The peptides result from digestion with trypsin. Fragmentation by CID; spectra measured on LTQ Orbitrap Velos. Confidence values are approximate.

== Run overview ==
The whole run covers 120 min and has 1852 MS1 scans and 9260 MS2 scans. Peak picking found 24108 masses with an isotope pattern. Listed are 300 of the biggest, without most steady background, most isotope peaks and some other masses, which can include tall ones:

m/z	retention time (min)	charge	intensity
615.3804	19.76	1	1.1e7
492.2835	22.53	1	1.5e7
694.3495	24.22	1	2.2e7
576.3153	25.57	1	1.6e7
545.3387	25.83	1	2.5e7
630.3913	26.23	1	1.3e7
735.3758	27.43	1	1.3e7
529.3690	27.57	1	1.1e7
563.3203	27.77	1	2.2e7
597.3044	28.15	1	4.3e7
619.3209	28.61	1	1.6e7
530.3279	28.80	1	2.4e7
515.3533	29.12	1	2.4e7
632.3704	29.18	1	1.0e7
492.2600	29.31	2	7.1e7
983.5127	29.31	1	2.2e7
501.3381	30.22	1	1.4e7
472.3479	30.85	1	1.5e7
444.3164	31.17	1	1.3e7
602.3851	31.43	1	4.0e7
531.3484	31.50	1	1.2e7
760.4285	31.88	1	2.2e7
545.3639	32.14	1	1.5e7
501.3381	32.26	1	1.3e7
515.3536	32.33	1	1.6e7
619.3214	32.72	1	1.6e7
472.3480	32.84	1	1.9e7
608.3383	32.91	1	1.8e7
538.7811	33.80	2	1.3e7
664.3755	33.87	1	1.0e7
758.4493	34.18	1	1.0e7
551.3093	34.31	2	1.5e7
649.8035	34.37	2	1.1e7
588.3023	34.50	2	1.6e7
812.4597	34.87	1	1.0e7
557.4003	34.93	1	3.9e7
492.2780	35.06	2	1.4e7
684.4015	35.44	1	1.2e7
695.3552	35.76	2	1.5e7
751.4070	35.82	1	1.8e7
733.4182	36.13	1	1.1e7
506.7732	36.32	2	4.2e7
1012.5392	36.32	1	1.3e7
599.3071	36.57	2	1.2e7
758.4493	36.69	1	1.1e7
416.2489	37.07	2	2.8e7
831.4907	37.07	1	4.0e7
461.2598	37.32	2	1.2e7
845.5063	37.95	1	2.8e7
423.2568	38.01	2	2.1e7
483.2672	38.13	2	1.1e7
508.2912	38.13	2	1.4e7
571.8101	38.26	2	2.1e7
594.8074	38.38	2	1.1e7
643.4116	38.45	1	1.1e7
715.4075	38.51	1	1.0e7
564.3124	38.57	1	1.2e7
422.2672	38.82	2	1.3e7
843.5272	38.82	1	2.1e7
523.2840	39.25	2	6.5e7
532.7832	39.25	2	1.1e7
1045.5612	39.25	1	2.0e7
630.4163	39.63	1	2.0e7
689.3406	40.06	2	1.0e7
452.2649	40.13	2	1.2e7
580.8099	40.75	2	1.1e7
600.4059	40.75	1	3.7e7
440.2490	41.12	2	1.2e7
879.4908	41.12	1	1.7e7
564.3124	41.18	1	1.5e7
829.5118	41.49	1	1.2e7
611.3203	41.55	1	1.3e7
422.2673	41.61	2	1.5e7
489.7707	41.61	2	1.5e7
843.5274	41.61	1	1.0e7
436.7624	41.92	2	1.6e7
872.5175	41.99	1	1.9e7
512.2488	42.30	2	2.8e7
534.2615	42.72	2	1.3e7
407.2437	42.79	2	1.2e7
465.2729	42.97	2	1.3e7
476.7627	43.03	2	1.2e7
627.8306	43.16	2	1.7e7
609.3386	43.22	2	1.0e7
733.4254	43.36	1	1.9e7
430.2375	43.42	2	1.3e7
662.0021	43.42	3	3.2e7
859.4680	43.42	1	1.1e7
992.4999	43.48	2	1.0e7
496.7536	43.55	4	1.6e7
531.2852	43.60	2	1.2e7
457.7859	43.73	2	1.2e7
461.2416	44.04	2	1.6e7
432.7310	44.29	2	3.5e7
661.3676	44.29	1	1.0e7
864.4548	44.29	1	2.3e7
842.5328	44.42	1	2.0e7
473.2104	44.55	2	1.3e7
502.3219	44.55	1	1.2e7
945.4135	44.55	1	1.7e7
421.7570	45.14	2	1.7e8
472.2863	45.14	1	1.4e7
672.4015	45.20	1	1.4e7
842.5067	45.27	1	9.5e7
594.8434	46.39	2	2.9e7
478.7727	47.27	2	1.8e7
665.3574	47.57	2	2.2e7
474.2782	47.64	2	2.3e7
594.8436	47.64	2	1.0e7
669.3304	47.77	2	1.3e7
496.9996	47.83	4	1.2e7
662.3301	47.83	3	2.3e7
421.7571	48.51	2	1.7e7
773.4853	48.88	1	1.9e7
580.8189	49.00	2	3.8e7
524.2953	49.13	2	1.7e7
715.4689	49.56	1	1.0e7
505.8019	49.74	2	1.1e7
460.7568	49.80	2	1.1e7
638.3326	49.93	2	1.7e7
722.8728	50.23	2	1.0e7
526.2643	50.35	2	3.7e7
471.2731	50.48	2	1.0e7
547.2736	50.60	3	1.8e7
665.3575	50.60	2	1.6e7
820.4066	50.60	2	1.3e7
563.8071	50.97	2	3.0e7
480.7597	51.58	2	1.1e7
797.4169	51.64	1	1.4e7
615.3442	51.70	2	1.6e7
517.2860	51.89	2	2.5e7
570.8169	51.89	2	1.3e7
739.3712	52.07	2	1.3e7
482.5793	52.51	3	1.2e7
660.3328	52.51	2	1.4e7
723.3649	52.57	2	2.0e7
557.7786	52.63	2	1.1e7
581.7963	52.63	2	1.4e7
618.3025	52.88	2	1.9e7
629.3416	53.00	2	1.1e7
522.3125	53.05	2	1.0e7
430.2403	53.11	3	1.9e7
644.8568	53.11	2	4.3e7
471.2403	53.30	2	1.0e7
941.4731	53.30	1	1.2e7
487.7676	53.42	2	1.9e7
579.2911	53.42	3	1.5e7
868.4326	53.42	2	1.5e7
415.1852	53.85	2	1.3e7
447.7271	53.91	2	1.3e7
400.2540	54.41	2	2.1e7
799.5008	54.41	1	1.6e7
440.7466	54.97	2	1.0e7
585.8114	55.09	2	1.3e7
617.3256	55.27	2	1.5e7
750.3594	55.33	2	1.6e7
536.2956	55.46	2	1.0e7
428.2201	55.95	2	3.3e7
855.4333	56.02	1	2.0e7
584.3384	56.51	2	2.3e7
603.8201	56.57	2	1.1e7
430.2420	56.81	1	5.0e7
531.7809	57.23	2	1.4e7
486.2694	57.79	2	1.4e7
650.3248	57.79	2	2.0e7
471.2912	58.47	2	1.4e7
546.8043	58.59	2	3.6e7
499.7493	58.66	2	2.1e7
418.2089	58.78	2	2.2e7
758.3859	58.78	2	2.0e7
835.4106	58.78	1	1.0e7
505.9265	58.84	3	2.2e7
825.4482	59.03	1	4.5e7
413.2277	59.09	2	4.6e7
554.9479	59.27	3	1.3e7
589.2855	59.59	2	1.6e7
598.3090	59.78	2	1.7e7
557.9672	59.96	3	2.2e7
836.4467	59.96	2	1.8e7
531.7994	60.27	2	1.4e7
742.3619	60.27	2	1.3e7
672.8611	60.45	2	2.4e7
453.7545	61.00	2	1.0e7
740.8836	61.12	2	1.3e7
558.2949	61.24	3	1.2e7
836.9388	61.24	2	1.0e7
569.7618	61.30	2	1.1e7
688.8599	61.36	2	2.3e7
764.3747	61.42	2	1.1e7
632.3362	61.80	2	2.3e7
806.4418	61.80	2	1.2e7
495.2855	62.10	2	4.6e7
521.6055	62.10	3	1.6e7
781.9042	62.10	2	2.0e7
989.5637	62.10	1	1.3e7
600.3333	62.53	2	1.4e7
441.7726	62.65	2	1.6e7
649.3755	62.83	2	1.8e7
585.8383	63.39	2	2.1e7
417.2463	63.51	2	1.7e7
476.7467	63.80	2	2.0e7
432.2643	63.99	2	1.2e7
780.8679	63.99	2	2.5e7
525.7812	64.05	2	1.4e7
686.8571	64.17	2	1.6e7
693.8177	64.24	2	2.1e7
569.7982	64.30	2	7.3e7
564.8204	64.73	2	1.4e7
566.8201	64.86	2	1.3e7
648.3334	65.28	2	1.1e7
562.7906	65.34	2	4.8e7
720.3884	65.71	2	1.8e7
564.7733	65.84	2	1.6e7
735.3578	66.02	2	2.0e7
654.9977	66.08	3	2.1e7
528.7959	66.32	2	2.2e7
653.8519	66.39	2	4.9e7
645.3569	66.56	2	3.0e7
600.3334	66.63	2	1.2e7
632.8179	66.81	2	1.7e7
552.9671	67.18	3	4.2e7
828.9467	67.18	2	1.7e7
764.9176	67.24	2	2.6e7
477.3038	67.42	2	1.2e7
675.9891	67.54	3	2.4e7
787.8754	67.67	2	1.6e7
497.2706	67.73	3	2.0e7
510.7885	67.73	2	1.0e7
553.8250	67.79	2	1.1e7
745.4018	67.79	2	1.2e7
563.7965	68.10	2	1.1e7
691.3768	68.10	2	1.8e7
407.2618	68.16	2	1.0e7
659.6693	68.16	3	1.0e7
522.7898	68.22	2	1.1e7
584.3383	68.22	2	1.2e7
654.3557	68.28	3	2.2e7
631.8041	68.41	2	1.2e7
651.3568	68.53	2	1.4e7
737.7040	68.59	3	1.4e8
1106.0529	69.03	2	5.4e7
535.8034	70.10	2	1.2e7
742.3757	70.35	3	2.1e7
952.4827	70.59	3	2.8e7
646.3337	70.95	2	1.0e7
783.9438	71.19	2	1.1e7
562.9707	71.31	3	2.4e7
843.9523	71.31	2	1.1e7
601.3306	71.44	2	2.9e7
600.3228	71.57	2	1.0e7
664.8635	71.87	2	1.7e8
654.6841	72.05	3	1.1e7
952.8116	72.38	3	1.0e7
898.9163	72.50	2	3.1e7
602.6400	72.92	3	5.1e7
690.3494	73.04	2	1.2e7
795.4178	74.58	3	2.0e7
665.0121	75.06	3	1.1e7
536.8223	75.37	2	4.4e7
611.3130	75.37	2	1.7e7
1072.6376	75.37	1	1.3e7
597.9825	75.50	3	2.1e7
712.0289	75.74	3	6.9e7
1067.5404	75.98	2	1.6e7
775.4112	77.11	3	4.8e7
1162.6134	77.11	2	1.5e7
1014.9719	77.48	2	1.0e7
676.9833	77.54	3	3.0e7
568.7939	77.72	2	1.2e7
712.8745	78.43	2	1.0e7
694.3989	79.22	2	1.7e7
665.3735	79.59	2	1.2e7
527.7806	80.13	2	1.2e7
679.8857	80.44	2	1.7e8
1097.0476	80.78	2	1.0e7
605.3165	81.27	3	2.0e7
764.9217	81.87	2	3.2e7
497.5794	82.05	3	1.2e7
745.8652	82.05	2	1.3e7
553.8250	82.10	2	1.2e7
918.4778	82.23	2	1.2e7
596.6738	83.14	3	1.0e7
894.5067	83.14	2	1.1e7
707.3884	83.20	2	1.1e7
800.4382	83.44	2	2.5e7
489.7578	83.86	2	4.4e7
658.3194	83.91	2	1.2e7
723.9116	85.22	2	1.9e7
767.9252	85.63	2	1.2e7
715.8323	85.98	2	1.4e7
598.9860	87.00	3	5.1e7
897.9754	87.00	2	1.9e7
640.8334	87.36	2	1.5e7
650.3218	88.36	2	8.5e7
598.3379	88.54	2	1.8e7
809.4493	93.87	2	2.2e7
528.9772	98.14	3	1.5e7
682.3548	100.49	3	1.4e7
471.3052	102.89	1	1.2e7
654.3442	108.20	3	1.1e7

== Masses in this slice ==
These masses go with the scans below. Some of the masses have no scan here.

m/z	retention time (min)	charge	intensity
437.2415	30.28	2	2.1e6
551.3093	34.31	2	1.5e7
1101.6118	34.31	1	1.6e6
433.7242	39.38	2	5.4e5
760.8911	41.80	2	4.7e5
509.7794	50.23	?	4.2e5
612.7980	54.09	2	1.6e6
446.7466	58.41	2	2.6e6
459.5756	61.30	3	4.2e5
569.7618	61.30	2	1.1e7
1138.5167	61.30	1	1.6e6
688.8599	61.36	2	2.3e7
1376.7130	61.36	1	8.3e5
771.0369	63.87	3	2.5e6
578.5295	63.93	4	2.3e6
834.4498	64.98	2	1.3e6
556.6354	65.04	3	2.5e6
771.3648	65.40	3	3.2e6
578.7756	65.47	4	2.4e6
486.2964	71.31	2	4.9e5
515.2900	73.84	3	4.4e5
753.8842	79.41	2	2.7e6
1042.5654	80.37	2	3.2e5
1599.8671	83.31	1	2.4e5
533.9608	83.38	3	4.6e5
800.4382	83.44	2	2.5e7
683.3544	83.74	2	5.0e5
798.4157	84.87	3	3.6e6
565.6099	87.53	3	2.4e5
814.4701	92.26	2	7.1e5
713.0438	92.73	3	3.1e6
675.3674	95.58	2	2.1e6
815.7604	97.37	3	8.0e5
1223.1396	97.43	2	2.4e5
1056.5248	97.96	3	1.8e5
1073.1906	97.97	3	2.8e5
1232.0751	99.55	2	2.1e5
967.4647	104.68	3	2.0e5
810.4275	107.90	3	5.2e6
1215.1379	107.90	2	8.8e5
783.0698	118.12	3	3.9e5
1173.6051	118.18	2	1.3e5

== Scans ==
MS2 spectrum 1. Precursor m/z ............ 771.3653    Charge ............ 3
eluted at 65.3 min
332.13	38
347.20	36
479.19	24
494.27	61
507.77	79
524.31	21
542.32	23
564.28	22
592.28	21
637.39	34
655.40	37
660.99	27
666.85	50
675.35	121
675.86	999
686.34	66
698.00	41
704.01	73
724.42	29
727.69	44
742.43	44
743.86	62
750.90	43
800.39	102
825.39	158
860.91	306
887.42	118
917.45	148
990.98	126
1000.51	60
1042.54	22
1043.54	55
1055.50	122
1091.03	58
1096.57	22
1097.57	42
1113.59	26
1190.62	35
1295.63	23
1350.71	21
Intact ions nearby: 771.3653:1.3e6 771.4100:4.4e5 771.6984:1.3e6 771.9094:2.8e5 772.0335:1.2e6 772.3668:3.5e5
Suggested sequence: MAEFLAYDQ(deam)IDKAPEERER
Confidence in the match: strong, 85%
Fragment matches: 332.13 is b3 | 479.19 is b4 | 507.77 is y8²⁺ | 564.28 is a5 | 592.28 is b5 | 660.99 is y16³⁺ | 686.34 is y11²⁺ | 704.01 is y17³⁺ | 727.69 is y18³⁺ | 743.86 is y12²⁺ | 825.39 is y13²⁺ | 860.91 is y14²⁺ | 917.45 is y15²⁺ | 990.98 is y16²⁺ | 1055.50 is y17²⁺ | 1091.03 is y18²⁺

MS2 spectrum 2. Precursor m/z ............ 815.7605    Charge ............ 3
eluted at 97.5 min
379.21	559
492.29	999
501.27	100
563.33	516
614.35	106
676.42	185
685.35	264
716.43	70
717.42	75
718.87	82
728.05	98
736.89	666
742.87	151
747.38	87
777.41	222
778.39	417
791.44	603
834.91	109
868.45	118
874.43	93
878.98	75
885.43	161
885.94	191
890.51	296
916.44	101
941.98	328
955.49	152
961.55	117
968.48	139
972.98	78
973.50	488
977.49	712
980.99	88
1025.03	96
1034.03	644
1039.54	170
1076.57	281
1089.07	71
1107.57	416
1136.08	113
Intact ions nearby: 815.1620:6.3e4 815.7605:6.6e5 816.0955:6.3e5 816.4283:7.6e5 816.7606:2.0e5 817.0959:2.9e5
Suggested sequence: EIADM(ox)IGKVPEGIDAVDIALFGR
Confidence in the match: very strong, 99%
Fragment matches: 379.21 is y3 | 492.29 is y4 | 563.33 is y5 | 676.42 is y6 | 685.35 is b13²⁺ | 736.89 is y14²⁺ | 742.87 is b14²⁺ | 777.41 is y15-H2O²⁺ | 778.39 is b15²⁺ | 791.44 is y7 | 874.43 is b8 | 878.98 is y17²⁺ | 885.43 is b17²⁺ | 885.94 is b17²⁺ iso1 | 890.51 is y8 | 941.98 is b18²⁺ | 955.49 is b9-H2O | 961.55 is y9 | 968.48 is b19-H2O²⁺ | 973.50 is b9 | 977.49 is b19²⁺ | 1025.03 is b20-H2O²⁺ | 1034.03 is b20²⁺ | 1076.57 is y10 | 1107.57 is b21²⁺ | 1136.08 is b22²⁺

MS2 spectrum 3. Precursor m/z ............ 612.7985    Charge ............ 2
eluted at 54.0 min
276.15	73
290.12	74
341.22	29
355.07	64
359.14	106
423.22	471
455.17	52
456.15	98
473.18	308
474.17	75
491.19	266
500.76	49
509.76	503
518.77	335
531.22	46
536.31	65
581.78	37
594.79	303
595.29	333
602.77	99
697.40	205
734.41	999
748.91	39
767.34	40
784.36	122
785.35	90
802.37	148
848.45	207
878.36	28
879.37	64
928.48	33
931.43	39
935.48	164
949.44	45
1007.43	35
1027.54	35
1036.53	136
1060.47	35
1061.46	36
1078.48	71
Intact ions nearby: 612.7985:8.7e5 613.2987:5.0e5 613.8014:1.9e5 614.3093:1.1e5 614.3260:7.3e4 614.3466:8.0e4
Suggested sequence: GMTSNPTIFEK
Confidence in the match: very strong, 99%
Fragment matches: 276.15 is y2 | 290.12 is b3 | 359.14 is b4-H2O | 423.22 is y3 | 473.18 is b5-H2O | 474.17 is b5-NH3 | 491.19 is b5 | 509.76 is y9-H2O²⁺ | 518.77 is y9²⁺ | 536.31 is y4 | 734.41 is y6 | 784.36 is b8-H2O | 785.35 is b8-NH3 | 802.37 is b8 | 848.45 is y7 | 931.43 is b9-H2O | 935.48 is y8 | 949.44 is b9 | 1036.53 is y9 | 1060.47 is b10-H2O | 1061.46 is b10-NH3 | 1078.48 is b10

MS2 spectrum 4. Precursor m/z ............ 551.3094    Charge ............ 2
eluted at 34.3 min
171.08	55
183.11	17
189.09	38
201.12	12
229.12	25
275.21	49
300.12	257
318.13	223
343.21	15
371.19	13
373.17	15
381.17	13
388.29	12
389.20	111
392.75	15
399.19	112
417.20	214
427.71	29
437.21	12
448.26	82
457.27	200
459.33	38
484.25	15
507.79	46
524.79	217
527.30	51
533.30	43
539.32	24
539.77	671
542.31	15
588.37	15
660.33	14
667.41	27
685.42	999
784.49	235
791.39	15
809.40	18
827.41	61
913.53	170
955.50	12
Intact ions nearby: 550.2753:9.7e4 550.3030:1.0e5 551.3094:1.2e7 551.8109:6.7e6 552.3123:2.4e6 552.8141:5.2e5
Suggested sequence: STEVPEAIKK
Confidence in the match: very strong, 99%
Fragment matches: 171.08 is b2-H2O | 189.09 is b2 | 201.12 is internal-EV-CO | 229.12 is internal-EV | 275.21 is y2 | 300.12 is b3-H2O | 318.13 is b3 | 343.21 is y6²⁺ | 388.29 is y3 | 389.20 is a4 | 392.75 is y7²⁺ | 399.19 is b4-H2O | 417.20 is b4 | 448.26 is y8-H2O²⁺ | 457.27 is y8²⁺ | 459.33 is y4 | 507.79 is y9²⁺ | 542.31 is precursor-H2O²⁺ | 588.37 is y5 | 667.41 is y6-H2O | 685.42 is y6 | 784.49 is y7 | 809.40 is b8-H2O | 827.41 is b8 | 913.53 is y8 | 955.50 is b9

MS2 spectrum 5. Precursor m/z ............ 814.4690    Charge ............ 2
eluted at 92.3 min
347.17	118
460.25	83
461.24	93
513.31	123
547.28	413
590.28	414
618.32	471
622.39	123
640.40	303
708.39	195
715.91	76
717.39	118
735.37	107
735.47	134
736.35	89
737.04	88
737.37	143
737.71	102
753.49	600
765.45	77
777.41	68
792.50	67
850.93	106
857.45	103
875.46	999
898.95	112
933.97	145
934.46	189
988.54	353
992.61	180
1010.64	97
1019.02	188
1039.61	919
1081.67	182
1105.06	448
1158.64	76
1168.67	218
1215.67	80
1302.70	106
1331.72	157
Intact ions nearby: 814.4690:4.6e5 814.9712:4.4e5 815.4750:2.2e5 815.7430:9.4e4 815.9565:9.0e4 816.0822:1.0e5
Suggested sequence: VLLSGGLIGTVASLGDR
Confidence in the match: very strong, 99%
Fragment matches: 347.17 is y3 | 460.25 is y4 | 547.28 is y5 | 618.32 is y6 | 622.39 is b7-H2O | 640.40 is b7 | 708.39 is y15²⁺ | 717.39 is y7 | 735.47 is b8-H2O | 753.49 is b8 | 792.50 is b9-H2O | 857.45 is y9-H2O | 875.46 is y9 | 988.54 is y10 | 992.61 is b11-H2O | 1081.67 is b12 | 1158.64 is y12 | 1215.67 is y13 | 1302.70 is y14

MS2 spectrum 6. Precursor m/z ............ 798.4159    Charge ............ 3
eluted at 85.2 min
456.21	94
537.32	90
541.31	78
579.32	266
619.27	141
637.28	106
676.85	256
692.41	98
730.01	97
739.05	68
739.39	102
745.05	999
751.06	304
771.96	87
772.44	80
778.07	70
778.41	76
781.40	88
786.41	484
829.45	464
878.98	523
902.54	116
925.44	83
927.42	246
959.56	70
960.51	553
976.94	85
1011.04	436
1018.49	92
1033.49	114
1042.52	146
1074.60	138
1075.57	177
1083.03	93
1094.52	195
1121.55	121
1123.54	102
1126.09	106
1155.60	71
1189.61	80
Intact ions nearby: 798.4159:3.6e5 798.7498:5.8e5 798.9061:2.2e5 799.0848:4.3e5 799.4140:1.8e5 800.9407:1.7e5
Suggested sequence: no peptide assigned

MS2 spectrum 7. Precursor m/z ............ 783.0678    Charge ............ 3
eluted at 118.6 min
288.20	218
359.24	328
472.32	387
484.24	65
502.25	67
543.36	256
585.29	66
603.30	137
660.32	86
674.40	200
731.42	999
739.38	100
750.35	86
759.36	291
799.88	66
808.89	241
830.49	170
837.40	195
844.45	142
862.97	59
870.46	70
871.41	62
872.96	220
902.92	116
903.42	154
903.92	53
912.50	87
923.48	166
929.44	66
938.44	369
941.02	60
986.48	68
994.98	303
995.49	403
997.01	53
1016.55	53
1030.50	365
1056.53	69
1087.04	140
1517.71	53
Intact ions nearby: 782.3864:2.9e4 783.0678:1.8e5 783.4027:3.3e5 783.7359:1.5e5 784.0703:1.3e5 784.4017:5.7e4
Suggested sequence: GIETTTGPLGQ(deam)GFAN(deam)AVGMALALR
Confidence in the match: strong, 95%
Fragment matches: 288.20 is y2 | 359.24 is y3 | 472.32 is y4 | 484.24 is b5-H2O | 502.25 is b5 | 543.36 is y5 | 585.29 is b6-H2O | 603.30 is b6 | 660.32 is b7 | 674.40 is y6 | 731.42 is y7 | 739.38 is y15²⁺ | 830.49 is y8 | 844.45 is y17²⁺ | 870.46 is b9 | 872.96 is y18²⁺ | 923.48 is y19²⁺ | 1016.55 is y10 | 1056.53 is b11 | 1517.71 is b16

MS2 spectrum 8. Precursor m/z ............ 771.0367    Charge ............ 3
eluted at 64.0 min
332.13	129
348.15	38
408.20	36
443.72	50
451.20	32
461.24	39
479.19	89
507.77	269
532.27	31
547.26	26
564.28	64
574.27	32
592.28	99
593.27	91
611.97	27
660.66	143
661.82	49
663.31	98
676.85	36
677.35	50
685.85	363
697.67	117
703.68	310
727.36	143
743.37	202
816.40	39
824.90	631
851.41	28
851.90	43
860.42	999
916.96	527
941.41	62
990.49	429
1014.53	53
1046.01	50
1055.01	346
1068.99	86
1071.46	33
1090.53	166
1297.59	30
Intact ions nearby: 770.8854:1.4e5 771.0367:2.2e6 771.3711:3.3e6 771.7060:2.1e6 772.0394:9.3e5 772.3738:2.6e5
Compared with scan 1, this peptide measures about 0.99 Da lighter. Recurring here: scan 1's b3, b4, b5 and y8²⁺. Shifted by that mass, divided by the ion's charge: scan 1's y11²⁺ to 685.85, y12²⁺ to 743.37, y13²⁺ to 824.90, y14²⁺ to 860.42, y15²⁺ to 916.96.
Suggested sequence: MAEFLAYDQIDKAPEERER
Confidence in the match: very strong, 99%
Fragment matches: 332.13 is b3 | 348.15 is internal-AEF | 408.20 is y6²⁺ | 443.72 is y7²⁺ | 451.20 is a4 | 461.24 is internal-AEFL | 479.19 is b4 | 507.77 is y8²⁺ | 564.28 is a5 | 574.27 is b5-H2O | 592.28 is b5 | 660.66 is y16³⁺ | 663.31 is b6 | 676.85 is y11-H2O²⁺ | 677.35 is y11-H2O²⁺ iso1 | 685.85 is y11²⁺ | 703.68 is y17³⁺ | 727.36 is y18³⁺ | 743.37 is y12²⁺ | 824.90 is y13²⁺ | 851.41 is y14-H2O²⁺ | 851.90 is y14-NH3²⁺ | 860.42 is y14²⁺ | 916.96 is y15²⁺ | 941.41 is b8 | 990.49 is y16²⁺ | 1014.53 is y8 | 1046.01 is y17-H2O²⁺ | 1055.01 is y17²⁺ | 1068.99 is b18²⁺ | 1090.53 is y18²⁺

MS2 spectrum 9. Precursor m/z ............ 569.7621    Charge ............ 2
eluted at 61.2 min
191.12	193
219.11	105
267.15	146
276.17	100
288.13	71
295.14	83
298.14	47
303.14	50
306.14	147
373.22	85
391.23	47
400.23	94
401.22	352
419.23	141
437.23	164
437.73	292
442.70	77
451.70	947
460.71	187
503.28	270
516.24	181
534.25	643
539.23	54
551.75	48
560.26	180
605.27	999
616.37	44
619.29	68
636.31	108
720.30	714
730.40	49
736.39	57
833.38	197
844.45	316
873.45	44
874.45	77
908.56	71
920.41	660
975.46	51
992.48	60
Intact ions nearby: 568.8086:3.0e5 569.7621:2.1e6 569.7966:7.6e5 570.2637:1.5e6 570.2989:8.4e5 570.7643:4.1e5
Suggested sequence: AFSLDPCETR
Confidence in the match: strong, 95%
Alternative assignments: AFSIDPCETR (very weak, 5%)
Mass alone cannot separate the I and L versions.
Fragment matches, taking the likeliest candidate: 191.12 is a2 | 219.11 is b2 | 276.17 is y2 | 288.13 is b3-H2O | 303.14 is y5²⁺ | 306.14 is b3 | 391.23 is a4 | 401.22 is b4-H2O | 419.23 is b4 | 451.70 is y8-H2O²⁺ | 460.71 is y8²⁺ | 516.24 is b5-H2O | 534.25 is b5 | 605.27 is y5 | 720.30 is y6 | 833.38 is y7 | 920.41 is y8

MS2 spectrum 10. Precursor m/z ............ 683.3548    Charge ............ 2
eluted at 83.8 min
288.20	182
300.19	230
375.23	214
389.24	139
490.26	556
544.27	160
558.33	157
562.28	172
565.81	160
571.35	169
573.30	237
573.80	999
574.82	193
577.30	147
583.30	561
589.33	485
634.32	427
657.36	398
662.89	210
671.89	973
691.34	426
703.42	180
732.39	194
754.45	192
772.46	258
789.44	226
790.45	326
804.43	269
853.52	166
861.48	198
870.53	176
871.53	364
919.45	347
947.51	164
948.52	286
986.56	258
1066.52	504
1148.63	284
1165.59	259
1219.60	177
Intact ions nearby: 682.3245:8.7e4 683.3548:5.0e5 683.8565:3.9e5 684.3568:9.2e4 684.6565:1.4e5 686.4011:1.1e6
Suggested sequence: SIVFDIGGGMLEK
Confidence in the match: very strong, 99%
Fragment matches: 300.19 is b3 | 389.24 is y3 | 544.27 is b5-H2O | 562.28 is b5 | 577.30 is y5 | 583.30 is y11²⁺ | 634.32 is y6 | 657.36 is b6-H2O | 691.34 is y7 | 732.39 is b7 | 804.43 is y8 | 919.45 is y9 | 1066.52 is y10 | 1165.59 is y11 | 1219.60 is b12

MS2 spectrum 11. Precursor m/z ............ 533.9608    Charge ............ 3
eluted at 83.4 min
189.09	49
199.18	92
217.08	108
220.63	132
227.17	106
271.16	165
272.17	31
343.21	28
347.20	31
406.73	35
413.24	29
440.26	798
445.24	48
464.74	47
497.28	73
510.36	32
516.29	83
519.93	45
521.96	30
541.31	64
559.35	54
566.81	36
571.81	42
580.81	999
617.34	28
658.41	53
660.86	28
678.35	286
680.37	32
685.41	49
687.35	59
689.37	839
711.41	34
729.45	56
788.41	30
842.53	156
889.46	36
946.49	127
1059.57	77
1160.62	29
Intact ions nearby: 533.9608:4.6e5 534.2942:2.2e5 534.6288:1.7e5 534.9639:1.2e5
Suggested sequence: LLGEFDLTGITPAPR
Confidence in the match: very strong, 99%
Fragment matches: 199.18 is a2 | 220.63 is y4²⁺ | 227.17 is b2 | 271.16 is y5²⁺ | 272.17 is y2 | 343.21 is y3 | 347.20 is y7-H2O²⁺ | 406.73 is y8²⁺ | 413.24 is b4 | 440.26 is y4 | 541.31 is y5 | 678.35 is y13-H2O²⁺ | 687.35 is y13²⁺ | 711.41 is y7 | 788.41 is b7 | 889.46 is b8 | 946.49 is b9 | 1059.57 is b10 | 1160.62 is b11

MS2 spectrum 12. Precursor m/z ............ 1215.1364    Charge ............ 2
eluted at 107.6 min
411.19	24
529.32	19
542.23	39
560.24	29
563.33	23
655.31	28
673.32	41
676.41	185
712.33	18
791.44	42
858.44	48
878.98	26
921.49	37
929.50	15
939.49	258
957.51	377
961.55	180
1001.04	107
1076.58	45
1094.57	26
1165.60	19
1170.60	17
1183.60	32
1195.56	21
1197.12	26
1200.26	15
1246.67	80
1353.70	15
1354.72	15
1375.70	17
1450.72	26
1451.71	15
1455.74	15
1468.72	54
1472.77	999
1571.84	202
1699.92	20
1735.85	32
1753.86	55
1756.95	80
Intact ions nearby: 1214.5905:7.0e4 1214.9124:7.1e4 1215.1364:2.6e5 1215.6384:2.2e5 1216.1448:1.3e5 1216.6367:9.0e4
Against scan 2, the neutral mass is about 16.00 Da lighter. The peaks in common include scan 2's y5, y6, y7, y9, y10 and y17²⁺. Moved by the same mass: scan 2's b8 to 858.44, b9 to 957.51.
Suggested sequence: EIADMIGKVPEGIDAVDIALFGR
Confidence in the match: very strong, 99%
Fragment matches: 411.19 is b4-H2O | 542.23 is b5-H2O | 560.24 is b5 | 563.33 is y5 | 655.31 is b6-H2O | 673.32 is b6 | 676.41 is y6 | 712.33 is b7-H2O | 791.44 is y7 | 858.44 is b8 | 878.98 is y17²⁺ | 929.50 is a9 | 939.49 is b9-H2O | 957.51 is b9 | 961.55 is y9 | 1001.04 is y19²⁺ | 1076.58 is y10 | 1165.60 is b11-H2O | 1183.60 is b11 | 1246.67 is y12 | 1353.70 is b13 | 1375.70 is y13 | 1450.72 is b14-H2O | 1451.71 is b14-NH3 | 1455.74 is y14-NH3 | 1468.72 is b14 | 1472.77 is y14 | 1571.84 is y15 | 1699.92 is y16 | 1735.85 is b17-H2O | 1753.86 is b17 | 1756.95 is y17

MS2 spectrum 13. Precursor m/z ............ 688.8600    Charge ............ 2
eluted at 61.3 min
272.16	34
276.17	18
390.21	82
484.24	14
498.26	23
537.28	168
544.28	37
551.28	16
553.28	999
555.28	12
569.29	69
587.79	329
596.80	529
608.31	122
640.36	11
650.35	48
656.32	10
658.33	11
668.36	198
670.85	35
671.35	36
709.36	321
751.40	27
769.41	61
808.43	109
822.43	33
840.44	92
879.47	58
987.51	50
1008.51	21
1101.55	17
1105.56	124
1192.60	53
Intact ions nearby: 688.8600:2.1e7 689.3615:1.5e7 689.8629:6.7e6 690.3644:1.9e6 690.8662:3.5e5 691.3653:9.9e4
Suggested sequence: ALSPEAVTAFNTR
Confidence in the match: very strong, 99%
Fragment matches: 272.16 is b3 | 276.17 is y2 | 390.21 is y3 | 498.26 is b5 | 537.28 is y4 | 544.28 is y10-H2O²⁺ | 551.28 is b6-H2O | 553.28 is y10²⁺ | 569.29 is b6 | 587.79 is y11-H2O²⁺ | 596.80 is y11²⁺ | 608.31 is y5 | 640.36 is a7 | 650.35 is b7-H2O | 668.36 is b7 | 709.36 is y6 | 751.40 is b8-H2O | 769.41 is b8 | 808.43 is y7 | 822.43 is b9-H2O | 840.44 is b9 | 879.47 is y8 | 987.51 is b10 | 1008.51 is y9 | 1101.55 is b11 | 1105.56 is y10 | 1192.60 is y11

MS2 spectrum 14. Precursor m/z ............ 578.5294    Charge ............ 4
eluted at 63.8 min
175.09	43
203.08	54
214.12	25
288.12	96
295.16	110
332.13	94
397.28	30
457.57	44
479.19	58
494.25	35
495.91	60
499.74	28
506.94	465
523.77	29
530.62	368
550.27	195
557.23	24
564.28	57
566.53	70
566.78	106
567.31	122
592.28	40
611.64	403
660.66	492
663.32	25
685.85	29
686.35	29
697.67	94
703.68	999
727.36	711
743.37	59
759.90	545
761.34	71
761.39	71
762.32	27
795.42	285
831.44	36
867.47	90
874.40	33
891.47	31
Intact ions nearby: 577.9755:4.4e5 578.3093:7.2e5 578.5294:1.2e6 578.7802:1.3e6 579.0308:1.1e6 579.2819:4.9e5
Same neutral mass as scan 8, in a different charge state and at about the same time. Shared peaks include scan 8's b4, b5, b6, y11²⁺, y12²⁺, y16³⁺, y17³⁺ and y18³⁺.
Suggested sequence: MAEFLAYDQIDKAPEERER
Confidence in the match: very strong, 99%
Fragment matches: 175.09 is a2 | 203.08 is b2 | 295.16 is y4²⁺ | 332.13 is b3 | 457.57 is y11³⁺ | 479.19 is b4 | 495.91 is y12³⁺ | 550.27 is y13³⁺ | 564.28 is a5 | 592.28 is b5 | 611.64 is y15³⁺ | 660.66 is y16³⁺ | 663.32 is b6 | 685.85 is y11²⁺ | 686.35 is y11²⁺ iso1 | 703.68 is y17³⁺ | 727.36 is y18³⁺ | 743.37 is y12²⁺

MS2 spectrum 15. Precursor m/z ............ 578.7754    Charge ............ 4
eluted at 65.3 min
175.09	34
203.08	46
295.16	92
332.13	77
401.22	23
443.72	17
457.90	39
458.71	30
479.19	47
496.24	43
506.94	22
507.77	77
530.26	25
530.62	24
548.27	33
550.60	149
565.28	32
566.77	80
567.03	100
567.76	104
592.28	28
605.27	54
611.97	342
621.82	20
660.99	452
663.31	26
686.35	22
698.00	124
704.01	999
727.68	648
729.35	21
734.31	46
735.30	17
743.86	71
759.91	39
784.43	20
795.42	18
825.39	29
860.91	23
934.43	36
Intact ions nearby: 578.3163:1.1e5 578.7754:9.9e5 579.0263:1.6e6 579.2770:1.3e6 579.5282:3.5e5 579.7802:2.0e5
The same neutral mass as scan 1, at another charge and at about the same time. Recurring here: scan 1's y8²⁺, y11²⁺, y12²⁺, y13²⁺, y14²⁺, y16³⁺, y17³⁺ and y18³⁺.
Suggested sequence: MAEFLAYDQ(deam)IDKAPEERER
Confidence in the match: very strong, 99%
Fragment matches: 175.09 is a2 | 203.08 is b2 | 295.16 is y4²⁺ | 332.13 is b3 | 443.72 is y7²⁺ | 457.90 is y11³⁺ | 479.19 is b4 | 496.24 is y12³⁺ | 507.77 is y8²⁺ | 550.60 is y13³⁺ | 565.28 is y9²⁺ | 592.28 is b5 | 611.97 is y15³⁺ | 621.82 is y10²⁺ | 660.99 is y16³⁺ | 663.31 is b6 | 686.35 is y11²⁺ | 704.01 is y17³⁺ | 727.68 is y18³⁺ | 743.86 is y12²⁺ | 825.39 is y13²⁺ | 860.91 is y14²⁺

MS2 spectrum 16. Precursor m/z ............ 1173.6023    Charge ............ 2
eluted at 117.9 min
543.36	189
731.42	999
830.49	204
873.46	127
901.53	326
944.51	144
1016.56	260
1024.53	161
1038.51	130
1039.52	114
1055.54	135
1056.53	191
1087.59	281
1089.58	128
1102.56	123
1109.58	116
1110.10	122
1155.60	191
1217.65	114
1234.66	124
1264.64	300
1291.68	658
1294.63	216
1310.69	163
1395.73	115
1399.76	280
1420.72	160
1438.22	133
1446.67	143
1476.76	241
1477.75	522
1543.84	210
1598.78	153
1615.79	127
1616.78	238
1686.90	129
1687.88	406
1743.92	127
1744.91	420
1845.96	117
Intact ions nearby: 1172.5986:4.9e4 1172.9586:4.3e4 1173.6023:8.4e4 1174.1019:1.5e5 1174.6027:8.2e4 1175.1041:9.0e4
Against scan 7, this peptide measures about 0.99 Da lighter. The peaks in common include scan 7's y5, y7, y8 and y10. Shifted by that mass: that scan's b11 to 1055.54.
Suggested sequence: GIETTTGPLGQGFAN(deam)AVGMALALR
Confidence in the match: strong, 90%
Fragment matches: 543.36 is y5 | 731.42 is y7 | 830.49 is y8 | 901.53 is y9 | 1016.56 is y10 | 1038.51 is b11-NH3 | 1055.54 is b11 | 1087.59 is y11 | 1234.66 is y12 | 1291.68 is y13 | 1476.76 is y15 | 1598.78 is b17-NH3 | 1615.79 is b17 | 1686.90 is y17 | 1743.92 is y18

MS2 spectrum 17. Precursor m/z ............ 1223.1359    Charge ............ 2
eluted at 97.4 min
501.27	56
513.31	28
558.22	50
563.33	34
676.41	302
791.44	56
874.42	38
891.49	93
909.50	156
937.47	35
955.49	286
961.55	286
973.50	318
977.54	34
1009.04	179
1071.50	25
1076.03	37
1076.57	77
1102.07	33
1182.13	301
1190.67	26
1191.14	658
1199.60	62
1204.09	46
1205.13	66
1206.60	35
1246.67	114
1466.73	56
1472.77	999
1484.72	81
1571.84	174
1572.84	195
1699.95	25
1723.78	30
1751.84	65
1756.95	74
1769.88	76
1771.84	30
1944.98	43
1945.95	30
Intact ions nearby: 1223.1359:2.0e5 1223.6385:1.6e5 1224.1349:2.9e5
Same neutral mass as scan 2, in a different charge state and at about the same time. The peaks in common include that scan's b8, b9, y5, y6, y7, y9 and y10.
Suggested sequence: EIADM(ox)IGKVPEGIDAVDIALFGR
Confidence in the match: very strong, 99%
Fragment matches: 558.22 is b5-H2O | 563.33 is y5 | 676.41 is y6 | 791.44 is y7 | 874.42 is b8 | 909.50 is b9-CH4SO | 955.49 is b9-H2O | 961.55 is y9 | 973.50 is b9 | 1009.04 is y19²⁺ | 1076.57 is y10 | 1102.07 is y21²⁺ | 1191.14 is precursor-CH4SO²⁺ | 1199.60 is b11 | 1246.67 is y12 | 1466.73 is b14-H2O | 1472.77 is y14 | 1484.72 is b14 | 1571.84 is y15 | 1572.84 is y15 iso1 | 1699.95 is y16 | 1751.84 is b17-H2O | 1756.95 is y17 | 1769.88 is b17

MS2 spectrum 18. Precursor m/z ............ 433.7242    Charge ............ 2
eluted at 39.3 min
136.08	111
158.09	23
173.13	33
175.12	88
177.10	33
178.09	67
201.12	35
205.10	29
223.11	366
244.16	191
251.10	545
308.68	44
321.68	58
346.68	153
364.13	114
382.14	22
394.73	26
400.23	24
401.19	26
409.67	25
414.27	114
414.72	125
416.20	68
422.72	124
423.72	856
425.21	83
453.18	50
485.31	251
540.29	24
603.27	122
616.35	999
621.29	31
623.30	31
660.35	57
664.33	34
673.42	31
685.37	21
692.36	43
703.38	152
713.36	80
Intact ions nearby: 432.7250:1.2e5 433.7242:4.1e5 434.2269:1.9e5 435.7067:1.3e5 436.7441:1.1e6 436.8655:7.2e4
Suggested sequence: YSMAPVAK
Confidence in the match: very strong, 98%
Fragment matches: 136.08 is imm Y | 201.12 is y2-NH3 | 223.11 is a2 | 251.10 is b2 | 308.68 is y6²⁺ | 364.13 is b3-H2O | 382.14 is b3 | 414.27 is y4 | 425.21 is precursor-NH3²⁺ | 453.18 is b4 | 485.31 is y5 | 616.35 is y6 | 685.37 is y7-H2O | 703.38 is y7

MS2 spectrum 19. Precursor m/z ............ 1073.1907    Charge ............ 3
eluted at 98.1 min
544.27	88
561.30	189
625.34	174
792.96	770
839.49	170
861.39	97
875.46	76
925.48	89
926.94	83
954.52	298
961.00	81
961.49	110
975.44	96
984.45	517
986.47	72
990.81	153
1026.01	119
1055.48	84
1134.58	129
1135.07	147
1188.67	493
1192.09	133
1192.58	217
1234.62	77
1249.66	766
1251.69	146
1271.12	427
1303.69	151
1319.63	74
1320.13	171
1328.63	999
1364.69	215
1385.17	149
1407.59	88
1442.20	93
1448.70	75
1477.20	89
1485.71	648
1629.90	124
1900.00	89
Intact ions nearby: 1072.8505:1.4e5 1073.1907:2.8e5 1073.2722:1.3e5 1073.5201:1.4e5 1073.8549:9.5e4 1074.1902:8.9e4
Suggested sequence: FVSNIDGTDFAEATRDLDPEETLFIVSSK with an M+1 precursor
Confidence in the match: strong, 90%
Fragment matches: 544.27 is b5-NH3 | 561.30 is b5 | 625.34 is y11²⁺ | 861.39 is b16-H2O²⁺ | 925.48 is y16²⁺ | 926.94 is b17²⁺ | 961.00 is y17²⁺ | 961.49 is y17²⁺ iso1 | 975.44 is b18-H2O²⁺ | 984.45 is b18²⁺ | 990.81 is y27³⁺ | 1134.58 is y20²⁺ | 1192.09 is y21²⁺ | 1192.58 is y21²⁺ iso1 | 1249.66 is y11 | 1271.12 is y23²⁺ | 1319.63 is y24-H2O²⁺ | 1320.13 is y24-NH3²⁺ | 1328.63 is y24²⁺ | 1364.69 is y12 | 1385.17 is y25²⁺ | 1442.20 is y26²⁺ | 1448.70 is b26²⁺ | 1477.20 is y27-NH3²⁺ | 1485.71 is y27²⁺

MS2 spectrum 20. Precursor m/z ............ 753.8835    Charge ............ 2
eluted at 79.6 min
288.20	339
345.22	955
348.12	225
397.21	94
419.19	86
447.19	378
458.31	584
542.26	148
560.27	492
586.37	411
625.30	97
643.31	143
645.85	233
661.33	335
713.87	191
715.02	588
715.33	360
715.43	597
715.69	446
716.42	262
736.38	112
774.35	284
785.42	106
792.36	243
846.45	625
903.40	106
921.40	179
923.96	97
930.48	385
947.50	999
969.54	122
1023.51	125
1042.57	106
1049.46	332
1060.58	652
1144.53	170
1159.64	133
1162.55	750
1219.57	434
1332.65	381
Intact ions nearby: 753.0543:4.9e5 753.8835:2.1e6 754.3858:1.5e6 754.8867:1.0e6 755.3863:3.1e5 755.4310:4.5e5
Suggested sequence: SEMVLTMEQIGIR
Confidence in the match: very strong, 99%
Fragment matches: 288.20 is y2 | 345.22 is y3 | 348.12 is b3 | 419.19 is a4 | 447.19 is b4 | 458.31 is y4 | 542.26 is b5-H2O | 560.27 is b5 | 586.37 is y5 | 643.31 is b6-H2O | 645.85 is y11²⁺ | 661.33 is b6 | 774.35 is b7-H2O | 792.36 is b7 | 846.45 is y7 | 903.40 is b8-H2O | 921.40 is b8 | 930.48 is y8-NH3 | 947.50 is y8 | 1042.57 is y9-H2O | 1049.46 is b9 | 1060.58 is y9 | 1144.53 is b10-H2O | 1159.64 is y10 | 1162.55 is b10 | 1219.57 is b11 | 1332.65 is b12

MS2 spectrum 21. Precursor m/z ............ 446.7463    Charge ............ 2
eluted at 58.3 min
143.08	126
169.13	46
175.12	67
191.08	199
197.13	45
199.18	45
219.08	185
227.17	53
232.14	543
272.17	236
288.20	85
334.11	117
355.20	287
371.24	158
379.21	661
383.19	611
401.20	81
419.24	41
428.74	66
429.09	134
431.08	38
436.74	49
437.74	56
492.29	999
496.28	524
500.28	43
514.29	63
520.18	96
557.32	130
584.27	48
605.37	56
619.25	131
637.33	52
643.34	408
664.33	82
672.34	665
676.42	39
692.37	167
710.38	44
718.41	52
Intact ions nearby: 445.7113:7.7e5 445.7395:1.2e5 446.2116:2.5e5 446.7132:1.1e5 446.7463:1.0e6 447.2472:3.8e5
Suggested sequence: ESAILFGR
Confidence in the match: very strong, 99%
Fragment matches: 175.12 is y1 | 199.18 is internal-IL-CO | 227.17 is internal-IL | 232.14 is y2 | 379.21 is y3 | 383.19 is b4-H2O | 401.20 is b4 | 437.74 is precursor-H2O²⁺ | 492.29 is y4 | 496.28 is b5-H2O | 514.29 is b5 | 605.37 is y5 | 643.34 is b6-H2O | 676.42 is y6

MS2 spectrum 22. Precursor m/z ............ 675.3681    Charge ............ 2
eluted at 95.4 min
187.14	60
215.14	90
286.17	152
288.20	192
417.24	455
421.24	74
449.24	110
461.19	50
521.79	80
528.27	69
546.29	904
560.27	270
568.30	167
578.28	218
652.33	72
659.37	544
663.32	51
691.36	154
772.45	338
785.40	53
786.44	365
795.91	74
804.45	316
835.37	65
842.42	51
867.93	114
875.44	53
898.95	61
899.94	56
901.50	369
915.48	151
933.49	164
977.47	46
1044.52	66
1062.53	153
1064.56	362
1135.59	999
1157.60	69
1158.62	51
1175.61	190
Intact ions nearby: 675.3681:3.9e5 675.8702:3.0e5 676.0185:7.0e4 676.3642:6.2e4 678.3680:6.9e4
Suggested sequence: TIAYEILEELR
Confidence in the match: very strong, 99%
Fragment matches: 187.14 is a2 | 215.14 is b2 | 286.17 is b3 | 288.20 is y2 | 417.24 is y3 | 421.24 is a4 | 449.24 is b4 | 528.27 is y4-H2O | 546.29 is y4 | 560.27 is b5-H2O | 568.30 is y9²⁺ | 578.28 is b5 | 659.37 is y5 | 691.36 is b6 | 772.45 is y6 | 786.44 is b7-H2O | 804.45 is b7 | 901.50 is y7 | 915.48 is b8-H2O | 933.49 is b8 | 1044.52 is b9-H2O | 1062.53 is b9 | 1064.56 is y8 | 1135.59 is y9 | 1157.60 is b10-H2O | 1175.61 is b10

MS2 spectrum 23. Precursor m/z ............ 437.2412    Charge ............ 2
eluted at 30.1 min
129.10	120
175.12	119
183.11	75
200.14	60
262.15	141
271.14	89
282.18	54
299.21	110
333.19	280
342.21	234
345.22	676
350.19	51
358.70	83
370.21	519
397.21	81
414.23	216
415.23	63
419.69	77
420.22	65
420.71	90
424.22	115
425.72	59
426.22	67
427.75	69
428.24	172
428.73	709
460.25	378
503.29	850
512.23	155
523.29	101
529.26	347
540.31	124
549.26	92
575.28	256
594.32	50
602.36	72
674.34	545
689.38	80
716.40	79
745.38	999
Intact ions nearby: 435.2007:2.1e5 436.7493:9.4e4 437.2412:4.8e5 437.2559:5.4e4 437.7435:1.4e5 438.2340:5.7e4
Suggested sequence: KAVDDLGR
Confidence in the match: very strong, 99%
Fragment matches: 175.12 is y1 | 183.11 is b2-NH3 | 200.14 is b2 | 282.18 is b3-NH3 | 299.21 is b3 | 345.22 is y3 | 397.21 is b4-NH3 | 414.23 is b4 | 428.24 is precursor-H2O²⁺ | 428.73 is precursor-NH3²⁺ | 460.25 is y4 | 512.23 is b5-NH3 | 529.26 is b5 | 575.28 is y5 | 674.34 is y6 | 745.38 is y7

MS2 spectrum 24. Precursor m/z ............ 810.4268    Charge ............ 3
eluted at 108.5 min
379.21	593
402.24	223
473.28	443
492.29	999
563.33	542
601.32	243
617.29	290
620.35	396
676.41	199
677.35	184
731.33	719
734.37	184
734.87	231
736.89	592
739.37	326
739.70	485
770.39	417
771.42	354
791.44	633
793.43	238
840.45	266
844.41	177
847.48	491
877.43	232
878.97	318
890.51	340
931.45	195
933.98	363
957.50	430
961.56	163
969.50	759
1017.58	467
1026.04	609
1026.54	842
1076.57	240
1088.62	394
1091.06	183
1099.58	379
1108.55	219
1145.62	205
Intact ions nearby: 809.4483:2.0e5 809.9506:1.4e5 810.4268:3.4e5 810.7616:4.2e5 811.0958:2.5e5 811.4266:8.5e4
Same neutral mass as scan 12, in a different charge state. Recurring here: that scan's b9, y5, y6, y7, y10 and y17²⁺.
Suggested sequence: EIADMIGKVPEGIDAVDIALFGR
Confidence in the match: very strong, 99%
Fragment matches: 379.21 is y3 | 492.29 is y4 | 563.33 is y5 | 676.41 is y6 | 677.35 is b13²⁺ | 734.87 is b14²⁺ | 736.89 is y14²⁺ | 770.39 is b15²⁺ | 791.44 is y7 | 877.43 is b17²⁺ | 878.97 is y17²⁺ | 890.51 is y8 | 933.98 is b18²⁺ | 957.50 is b9 | 969.50 is b19²⁺ | 1026.04 is b20²⁺ | 1026.54 is b20²⁺ iso1 | 1076.57 is y10 | 1091.06 is b21-NH3²⁺ | 1099.58 is b21²⁺

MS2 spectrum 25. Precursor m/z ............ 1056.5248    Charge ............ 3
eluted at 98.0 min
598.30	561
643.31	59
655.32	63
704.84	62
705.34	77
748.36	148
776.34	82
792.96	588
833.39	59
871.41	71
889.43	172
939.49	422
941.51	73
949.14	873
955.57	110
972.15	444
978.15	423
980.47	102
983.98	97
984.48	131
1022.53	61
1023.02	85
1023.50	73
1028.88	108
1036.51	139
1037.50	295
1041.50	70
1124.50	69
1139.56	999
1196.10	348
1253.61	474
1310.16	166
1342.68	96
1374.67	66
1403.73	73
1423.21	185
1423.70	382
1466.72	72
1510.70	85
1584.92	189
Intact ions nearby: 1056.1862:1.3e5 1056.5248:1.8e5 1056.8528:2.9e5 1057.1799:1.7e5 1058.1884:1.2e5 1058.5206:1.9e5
Suggested sequence: FSSPELDLPVDGVMALSPDLNSRYPFDGK with an M+1 precursor
Confidence in the match: strong, 90%
Fragment matches: 643.31 is b6-H2O | 704.84 is y12²⁺ | 705.34 is y12²⁺ iso1 | 748.36 is y13²⁺ | 776.34 is b7 | 871.41 is b8-H2O | 889.43 is b8 | 949.14 is y26³⁺ | 978.15 is y27³⁺ | 983.98 is y18²⁺ | 1041.50 is y19²⁺ | 1139.56 is y21²⁺ | 1196.10 is y22²⁺ | 1253.61 is y23²⁺ | 1310.16 is y24²⁺ | 1374.67 is y25²⁺ | 1423.21 is y26²⁺ | 1423.70 is y26²⁺ iso1 | 1466.72 is y27²⁺ | 1510.70 is b28²⁺

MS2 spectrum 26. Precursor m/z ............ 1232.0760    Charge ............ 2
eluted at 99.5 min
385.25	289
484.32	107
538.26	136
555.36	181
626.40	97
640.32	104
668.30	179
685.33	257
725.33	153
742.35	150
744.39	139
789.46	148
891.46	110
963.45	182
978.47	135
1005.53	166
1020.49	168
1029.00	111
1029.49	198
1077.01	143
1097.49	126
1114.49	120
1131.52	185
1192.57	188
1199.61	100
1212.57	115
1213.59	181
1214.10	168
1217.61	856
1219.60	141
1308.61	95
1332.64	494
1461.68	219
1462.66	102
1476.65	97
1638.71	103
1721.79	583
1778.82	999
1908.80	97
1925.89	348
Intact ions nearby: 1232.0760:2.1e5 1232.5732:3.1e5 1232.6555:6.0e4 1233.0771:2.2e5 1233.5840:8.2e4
Suggested sequence: YFNIFGPYQ(deam)DPDSEYAAVIPR
Confidence in the match: very strong, 99%
Fragment matches: 385.25 is y3 | 484.32 is y4 | 538.26 is b4 | 555.36 is y5 | 626.40 is y6 | 668.30 is b5-NH3 | 685.33 is b5 | 725.33 is b6-NH3 | 742.35 is b6 | 789.46 is y7 | 963.45 is y17²⁺ | 1005.53 is y9 | 1077.01 is y19²⁺ | 1114.49 is b9-NH3 | 1131.52 is b9 | 1199.61 is y11-H2O | 1217.61 is y11 | 1332.64 is y12 | 1461.68 is y13 | 1721.79 is y15 | 1778.82 is y16 | 1908.80 is b16 | 1925.89 is y17

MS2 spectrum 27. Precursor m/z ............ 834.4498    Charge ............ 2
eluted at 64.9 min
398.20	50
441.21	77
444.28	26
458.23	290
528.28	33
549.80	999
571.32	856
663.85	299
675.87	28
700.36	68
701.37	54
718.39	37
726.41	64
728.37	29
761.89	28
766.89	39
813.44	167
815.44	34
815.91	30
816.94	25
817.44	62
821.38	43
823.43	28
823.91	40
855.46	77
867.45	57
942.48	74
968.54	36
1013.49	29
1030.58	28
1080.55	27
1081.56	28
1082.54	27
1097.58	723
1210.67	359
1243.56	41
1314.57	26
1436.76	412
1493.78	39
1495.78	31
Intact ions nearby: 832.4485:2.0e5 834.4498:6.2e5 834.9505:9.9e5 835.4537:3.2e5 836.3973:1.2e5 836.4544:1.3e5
Suggested sequence: IVELDREIEIPEGR
Confidence in the match: very strong, 99%
Fragment matches: 441.21 is y4-NH3 | 458.23 is y4 | 528.28 is internal-REIE | 549.80 is y9²⁺ | 571.32 is y5 | 663.85 is y11²⁺ | 700.36 is y6 | 726.41 is b6 | 728.37 is y12²⁺ | 813.44 is y7 | 855.46 is b7 | 942.48 is y8 | 968.54 is b8 | 1080.55 is b9-NH3 | 1081.56 is y9-NH3 | 1097.58 is b9 | 1210.67 is b10 | 1436.76 is b12 | 1493.78 is b13

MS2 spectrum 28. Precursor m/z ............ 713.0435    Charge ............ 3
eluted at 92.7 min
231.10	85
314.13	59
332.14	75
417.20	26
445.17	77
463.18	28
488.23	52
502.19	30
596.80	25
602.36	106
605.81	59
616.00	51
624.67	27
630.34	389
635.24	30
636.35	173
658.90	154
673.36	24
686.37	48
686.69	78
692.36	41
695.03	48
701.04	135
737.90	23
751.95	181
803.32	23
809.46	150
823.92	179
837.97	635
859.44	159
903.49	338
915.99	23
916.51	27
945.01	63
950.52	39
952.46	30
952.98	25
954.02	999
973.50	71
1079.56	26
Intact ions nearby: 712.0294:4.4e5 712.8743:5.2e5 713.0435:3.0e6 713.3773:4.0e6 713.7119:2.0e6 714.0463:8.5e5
Suggested sequence: TQ(deam)TMGDSVIPVLITVYKDR
Confidence in the match: strong, 90%
Fragment matches: 231.10 is b2 | 314.13 is b3-H2O | 332.14 is b3 | 445.17 is b4-H2O | 463.18 is b4 | 502.19 is b5-H2O | 602.36 is y10²⁺ | 635.24 is b6 | 636.35 is y17³⁺ | 658.90 is y11²⁺ | 751.95 is y13²⁺ | 803.32 is b8-H2O | 809.46 is y14²⁺ | 837.97 is y15²⁺ | 903.49 is y16²⁺ | 945.01 is y17-H2O²⁺ | 954.02 is y17²⁺ | 973.50 is b18-NH3²⁺

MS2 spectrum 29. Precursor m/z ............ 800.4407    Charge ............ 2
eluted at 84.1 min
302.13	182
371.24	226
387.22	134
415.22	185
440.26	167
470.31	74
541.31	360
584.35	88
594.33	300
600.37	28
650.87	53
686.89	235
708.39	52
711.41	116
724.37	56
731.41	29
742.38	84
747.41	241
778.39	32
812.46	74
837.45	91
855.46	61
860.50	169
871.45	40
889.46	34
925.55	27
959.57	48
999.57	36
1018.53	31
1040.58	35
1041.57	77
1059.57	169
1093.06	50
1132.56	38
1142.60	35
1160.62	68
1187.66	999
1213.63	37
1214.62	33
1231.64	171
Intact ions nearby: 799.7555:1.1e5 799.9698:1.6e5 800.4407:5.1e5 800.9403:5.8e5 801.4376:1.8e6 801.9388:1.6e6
Same neutral mass as scan 11, at another charge. The peaks in common include that scan's b8, b10, b11, y4, y5 and y7.
Suggested sequence: LLGEFDLTGITPAPR
Confidence in the match: very strong, 99%
Fragment matches: 440.26 is y4 | 541.31 is y5 | 711.41 is y7 | 812.46 is y8 | 871.45 is b8-H2O | 889.46 is b8 | 925.55 is y9 | 1040.58 is y10 | 1041.57 is b10-H2O | 1059.57 is b10 | 1142.60 is b11-H2O | 1160.62 is b11

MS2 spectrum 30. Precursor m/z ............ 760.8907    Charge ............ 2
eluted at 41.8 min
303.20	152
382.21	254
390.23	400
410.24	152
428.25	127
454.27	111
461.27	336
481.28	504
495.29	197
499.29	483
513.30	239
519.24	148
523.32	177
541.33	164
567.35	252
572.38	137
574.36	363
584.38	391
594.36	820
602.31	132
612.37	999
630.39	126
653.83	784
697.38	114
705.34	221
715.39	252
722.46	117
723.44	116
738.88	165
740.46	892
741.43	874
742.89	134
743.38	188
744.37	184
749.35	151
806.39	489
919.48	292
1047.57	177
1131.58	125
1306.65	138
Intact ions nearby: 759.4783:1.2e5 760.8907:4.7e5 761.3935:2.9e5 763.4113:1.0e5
Suggested sequence: TLSGDKITSVENEK
Confidence in the match: very strong, 99%
Fragment matches: 519.24 is y4 | 602.31 is b6 | 653.83 is y12²⁺ | 697.38 is b7-H2O | 705.34 is y6 | 715.39 is b7 | 806.39 is y7 | 919.48 is y8 | 1047.57 is y9 | 1131.58 is b11 | 1306.65 is y12

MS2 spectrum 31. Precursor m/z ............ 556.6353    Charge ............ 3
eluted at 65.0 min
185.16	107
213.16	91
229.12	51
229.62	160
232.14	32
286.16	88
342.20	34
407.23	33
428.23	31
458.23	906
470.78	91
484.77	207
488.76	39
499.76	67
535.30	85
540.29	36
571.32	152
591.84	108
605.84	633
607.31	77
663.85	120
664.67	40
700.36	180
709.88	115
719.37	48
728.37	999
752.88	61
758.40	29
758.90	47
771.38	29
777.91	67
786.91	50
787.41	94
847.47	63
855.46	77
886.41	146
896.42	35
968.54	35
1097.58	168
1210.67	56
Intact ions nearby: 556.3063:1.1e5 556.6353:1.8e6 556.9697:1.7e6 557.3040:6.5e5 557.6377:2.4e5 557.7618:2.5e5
The same neutral mass as scan 27, in a different charge state and at about the same time. The peaks in common include scan 27's b8, b9, b10, y4, y5, y6, y11²⁺ and y12²⁺.
Suggested sequence: IVELDREIEIPEGR
Confidence in the match: very strong, 99%
Fragment matches: 185.16 is a2 | 213.16 is b2 | 229.12 is internal-VE | 229.62 is y4²⁺ | 232.14 is y2 | 286.16 is y5²⁺ | 342.20 is b3 | 407.23 is y7²⁺ | 428.23 is b7²⁺ | 458.23 is y4 | 484.77 is b8²⁺ | 540.29 is b9-H2O²⁺ | 571.32 is y5 | 605.84 is b10²⁺ | 607.31 is y10²⁺ | 663.85 is y11²⁺ | 700.36 is y6 | 709.88 is b12-H2O²⁺ | 719.37 is y12-H2O²⁺ | 728.37 is y12²⁺ | 777.91 is y13²⁺ | 855.46 is b7 | 968.54 is b8 | 1097.58 is b9 | 1210.67 is b10

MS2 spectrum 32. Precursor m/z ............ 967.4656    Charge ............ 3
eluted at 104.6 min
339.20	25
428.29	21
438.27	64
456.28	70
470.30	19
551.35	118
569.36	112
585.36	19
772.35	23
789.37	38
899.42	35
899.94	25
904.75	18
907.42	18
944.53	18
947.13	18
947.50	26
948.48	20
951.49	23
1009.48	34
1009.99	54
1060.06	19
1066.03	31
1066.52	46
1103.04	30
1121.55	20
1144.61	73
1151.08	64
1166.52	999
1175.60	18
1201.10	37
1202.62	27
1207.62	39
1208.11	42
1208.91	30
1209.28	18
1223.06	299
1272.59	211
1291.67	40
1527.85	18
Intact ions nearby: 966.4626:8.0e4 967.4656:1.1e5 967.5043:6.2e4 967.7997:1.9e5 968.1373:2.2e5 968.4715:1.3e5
Suggested sequence: LGSVVIPDESYGEIMEEFMQKELEK
Confidence in the match: weak, 60%
Fragment matches: 339.20 is b4-H2O | 438.27 is b5-H2O | 456.28 is b5 | 551.35 is b6-H2O | 569.36 is b6 | 1166.52 is y19²⁺ | 1223.06 is y20²⁺ | 1272.59 is y21²⁺

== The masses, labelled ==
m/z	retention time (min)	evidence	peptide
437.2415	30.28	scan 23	KAVDDLGR
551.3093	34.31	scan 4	STEVPEAIKK
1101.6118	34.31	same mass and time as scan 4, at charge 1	STEVPEAIKK
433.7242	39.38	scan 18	YSMAPVAK
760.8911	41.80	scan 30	TLSGDKITSVENEK
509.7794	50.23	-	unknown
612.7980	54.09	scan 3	GMTSNPTIFEK
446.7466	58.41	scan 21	ESAILFGR
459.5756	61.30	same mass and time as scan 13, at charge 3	ALSPEAVTAFNTR
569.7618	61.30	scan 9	AFSLDPCETR
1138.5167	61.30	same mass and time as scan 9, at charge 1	AFSLDPCETR
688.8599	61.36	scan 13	ALSPEAVTAFNTR
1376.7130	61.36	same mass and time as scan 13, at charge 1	ALSPEAVTAFNTR
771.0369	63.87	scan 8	MAEFLAYDQIDKAPEERER
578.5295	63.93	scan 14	MAEFLAYDQIDKAPEERER
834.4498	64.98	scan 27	IVELDREIEIPEGR
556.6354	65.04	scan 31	IVELDREIEIPEGR
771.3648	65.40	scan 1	MAEFLAYDQ(deam)IDKAPEERER
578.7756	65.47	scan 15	MAEFLAYDQ(deam)IDKAPEERER
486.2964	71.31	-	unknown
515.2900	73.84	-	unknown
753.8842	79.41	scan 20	SEMVLTMEQIGIR
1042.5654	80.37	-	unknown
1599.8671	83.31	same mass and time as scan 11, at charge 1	LLGEFDLTGITPAPR
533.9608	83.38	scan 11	LLGEFDLTGITPAPR
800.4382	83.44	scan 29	LLGEFDLTGITPAPR
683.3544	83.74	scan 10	SIVFDIGGGMLEK
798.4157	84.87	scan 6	unknown
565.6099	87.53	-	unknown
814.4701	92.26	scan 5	VLLSGGLIGTVASLGDR
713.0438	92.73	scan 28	TQ(deam)TMGDSVIPVLITVYKDR
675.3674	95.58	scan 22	TIAYEILEELR
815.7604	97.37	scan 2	EIADM(ox)IGKVPEGIDAVDIALFGR
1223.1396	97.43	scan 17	EIADM(ox)IGKVPEGIDAVDIALFGR
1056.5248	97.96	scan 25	FSSPELDLPVDGVMALSPDLNSRYPFDGK with an M+1 precursor
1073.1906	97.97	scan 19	FVSNIDGTDFAEATRDLDPEETLFIVSSK with an M+1 precursor
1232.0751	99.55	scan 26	YFNIFGPYQ(deam)DPDSEYAAVIPR
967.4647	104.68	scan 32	LGSVVIPDESYGEIMEEFMQKELEK (uncertain)
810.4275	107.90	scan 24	EIADMIGKVPEGIDAVDIALFGR
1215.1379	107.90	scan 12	EIADMIGKVPEGIDAVDIALFGR
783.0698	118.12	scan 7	GIETTTGPLGQ(deam)GFAN(deam)AVGMALALR
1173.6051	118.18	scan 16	GIETTTGPLGQGFAN(deam)AVGMALALR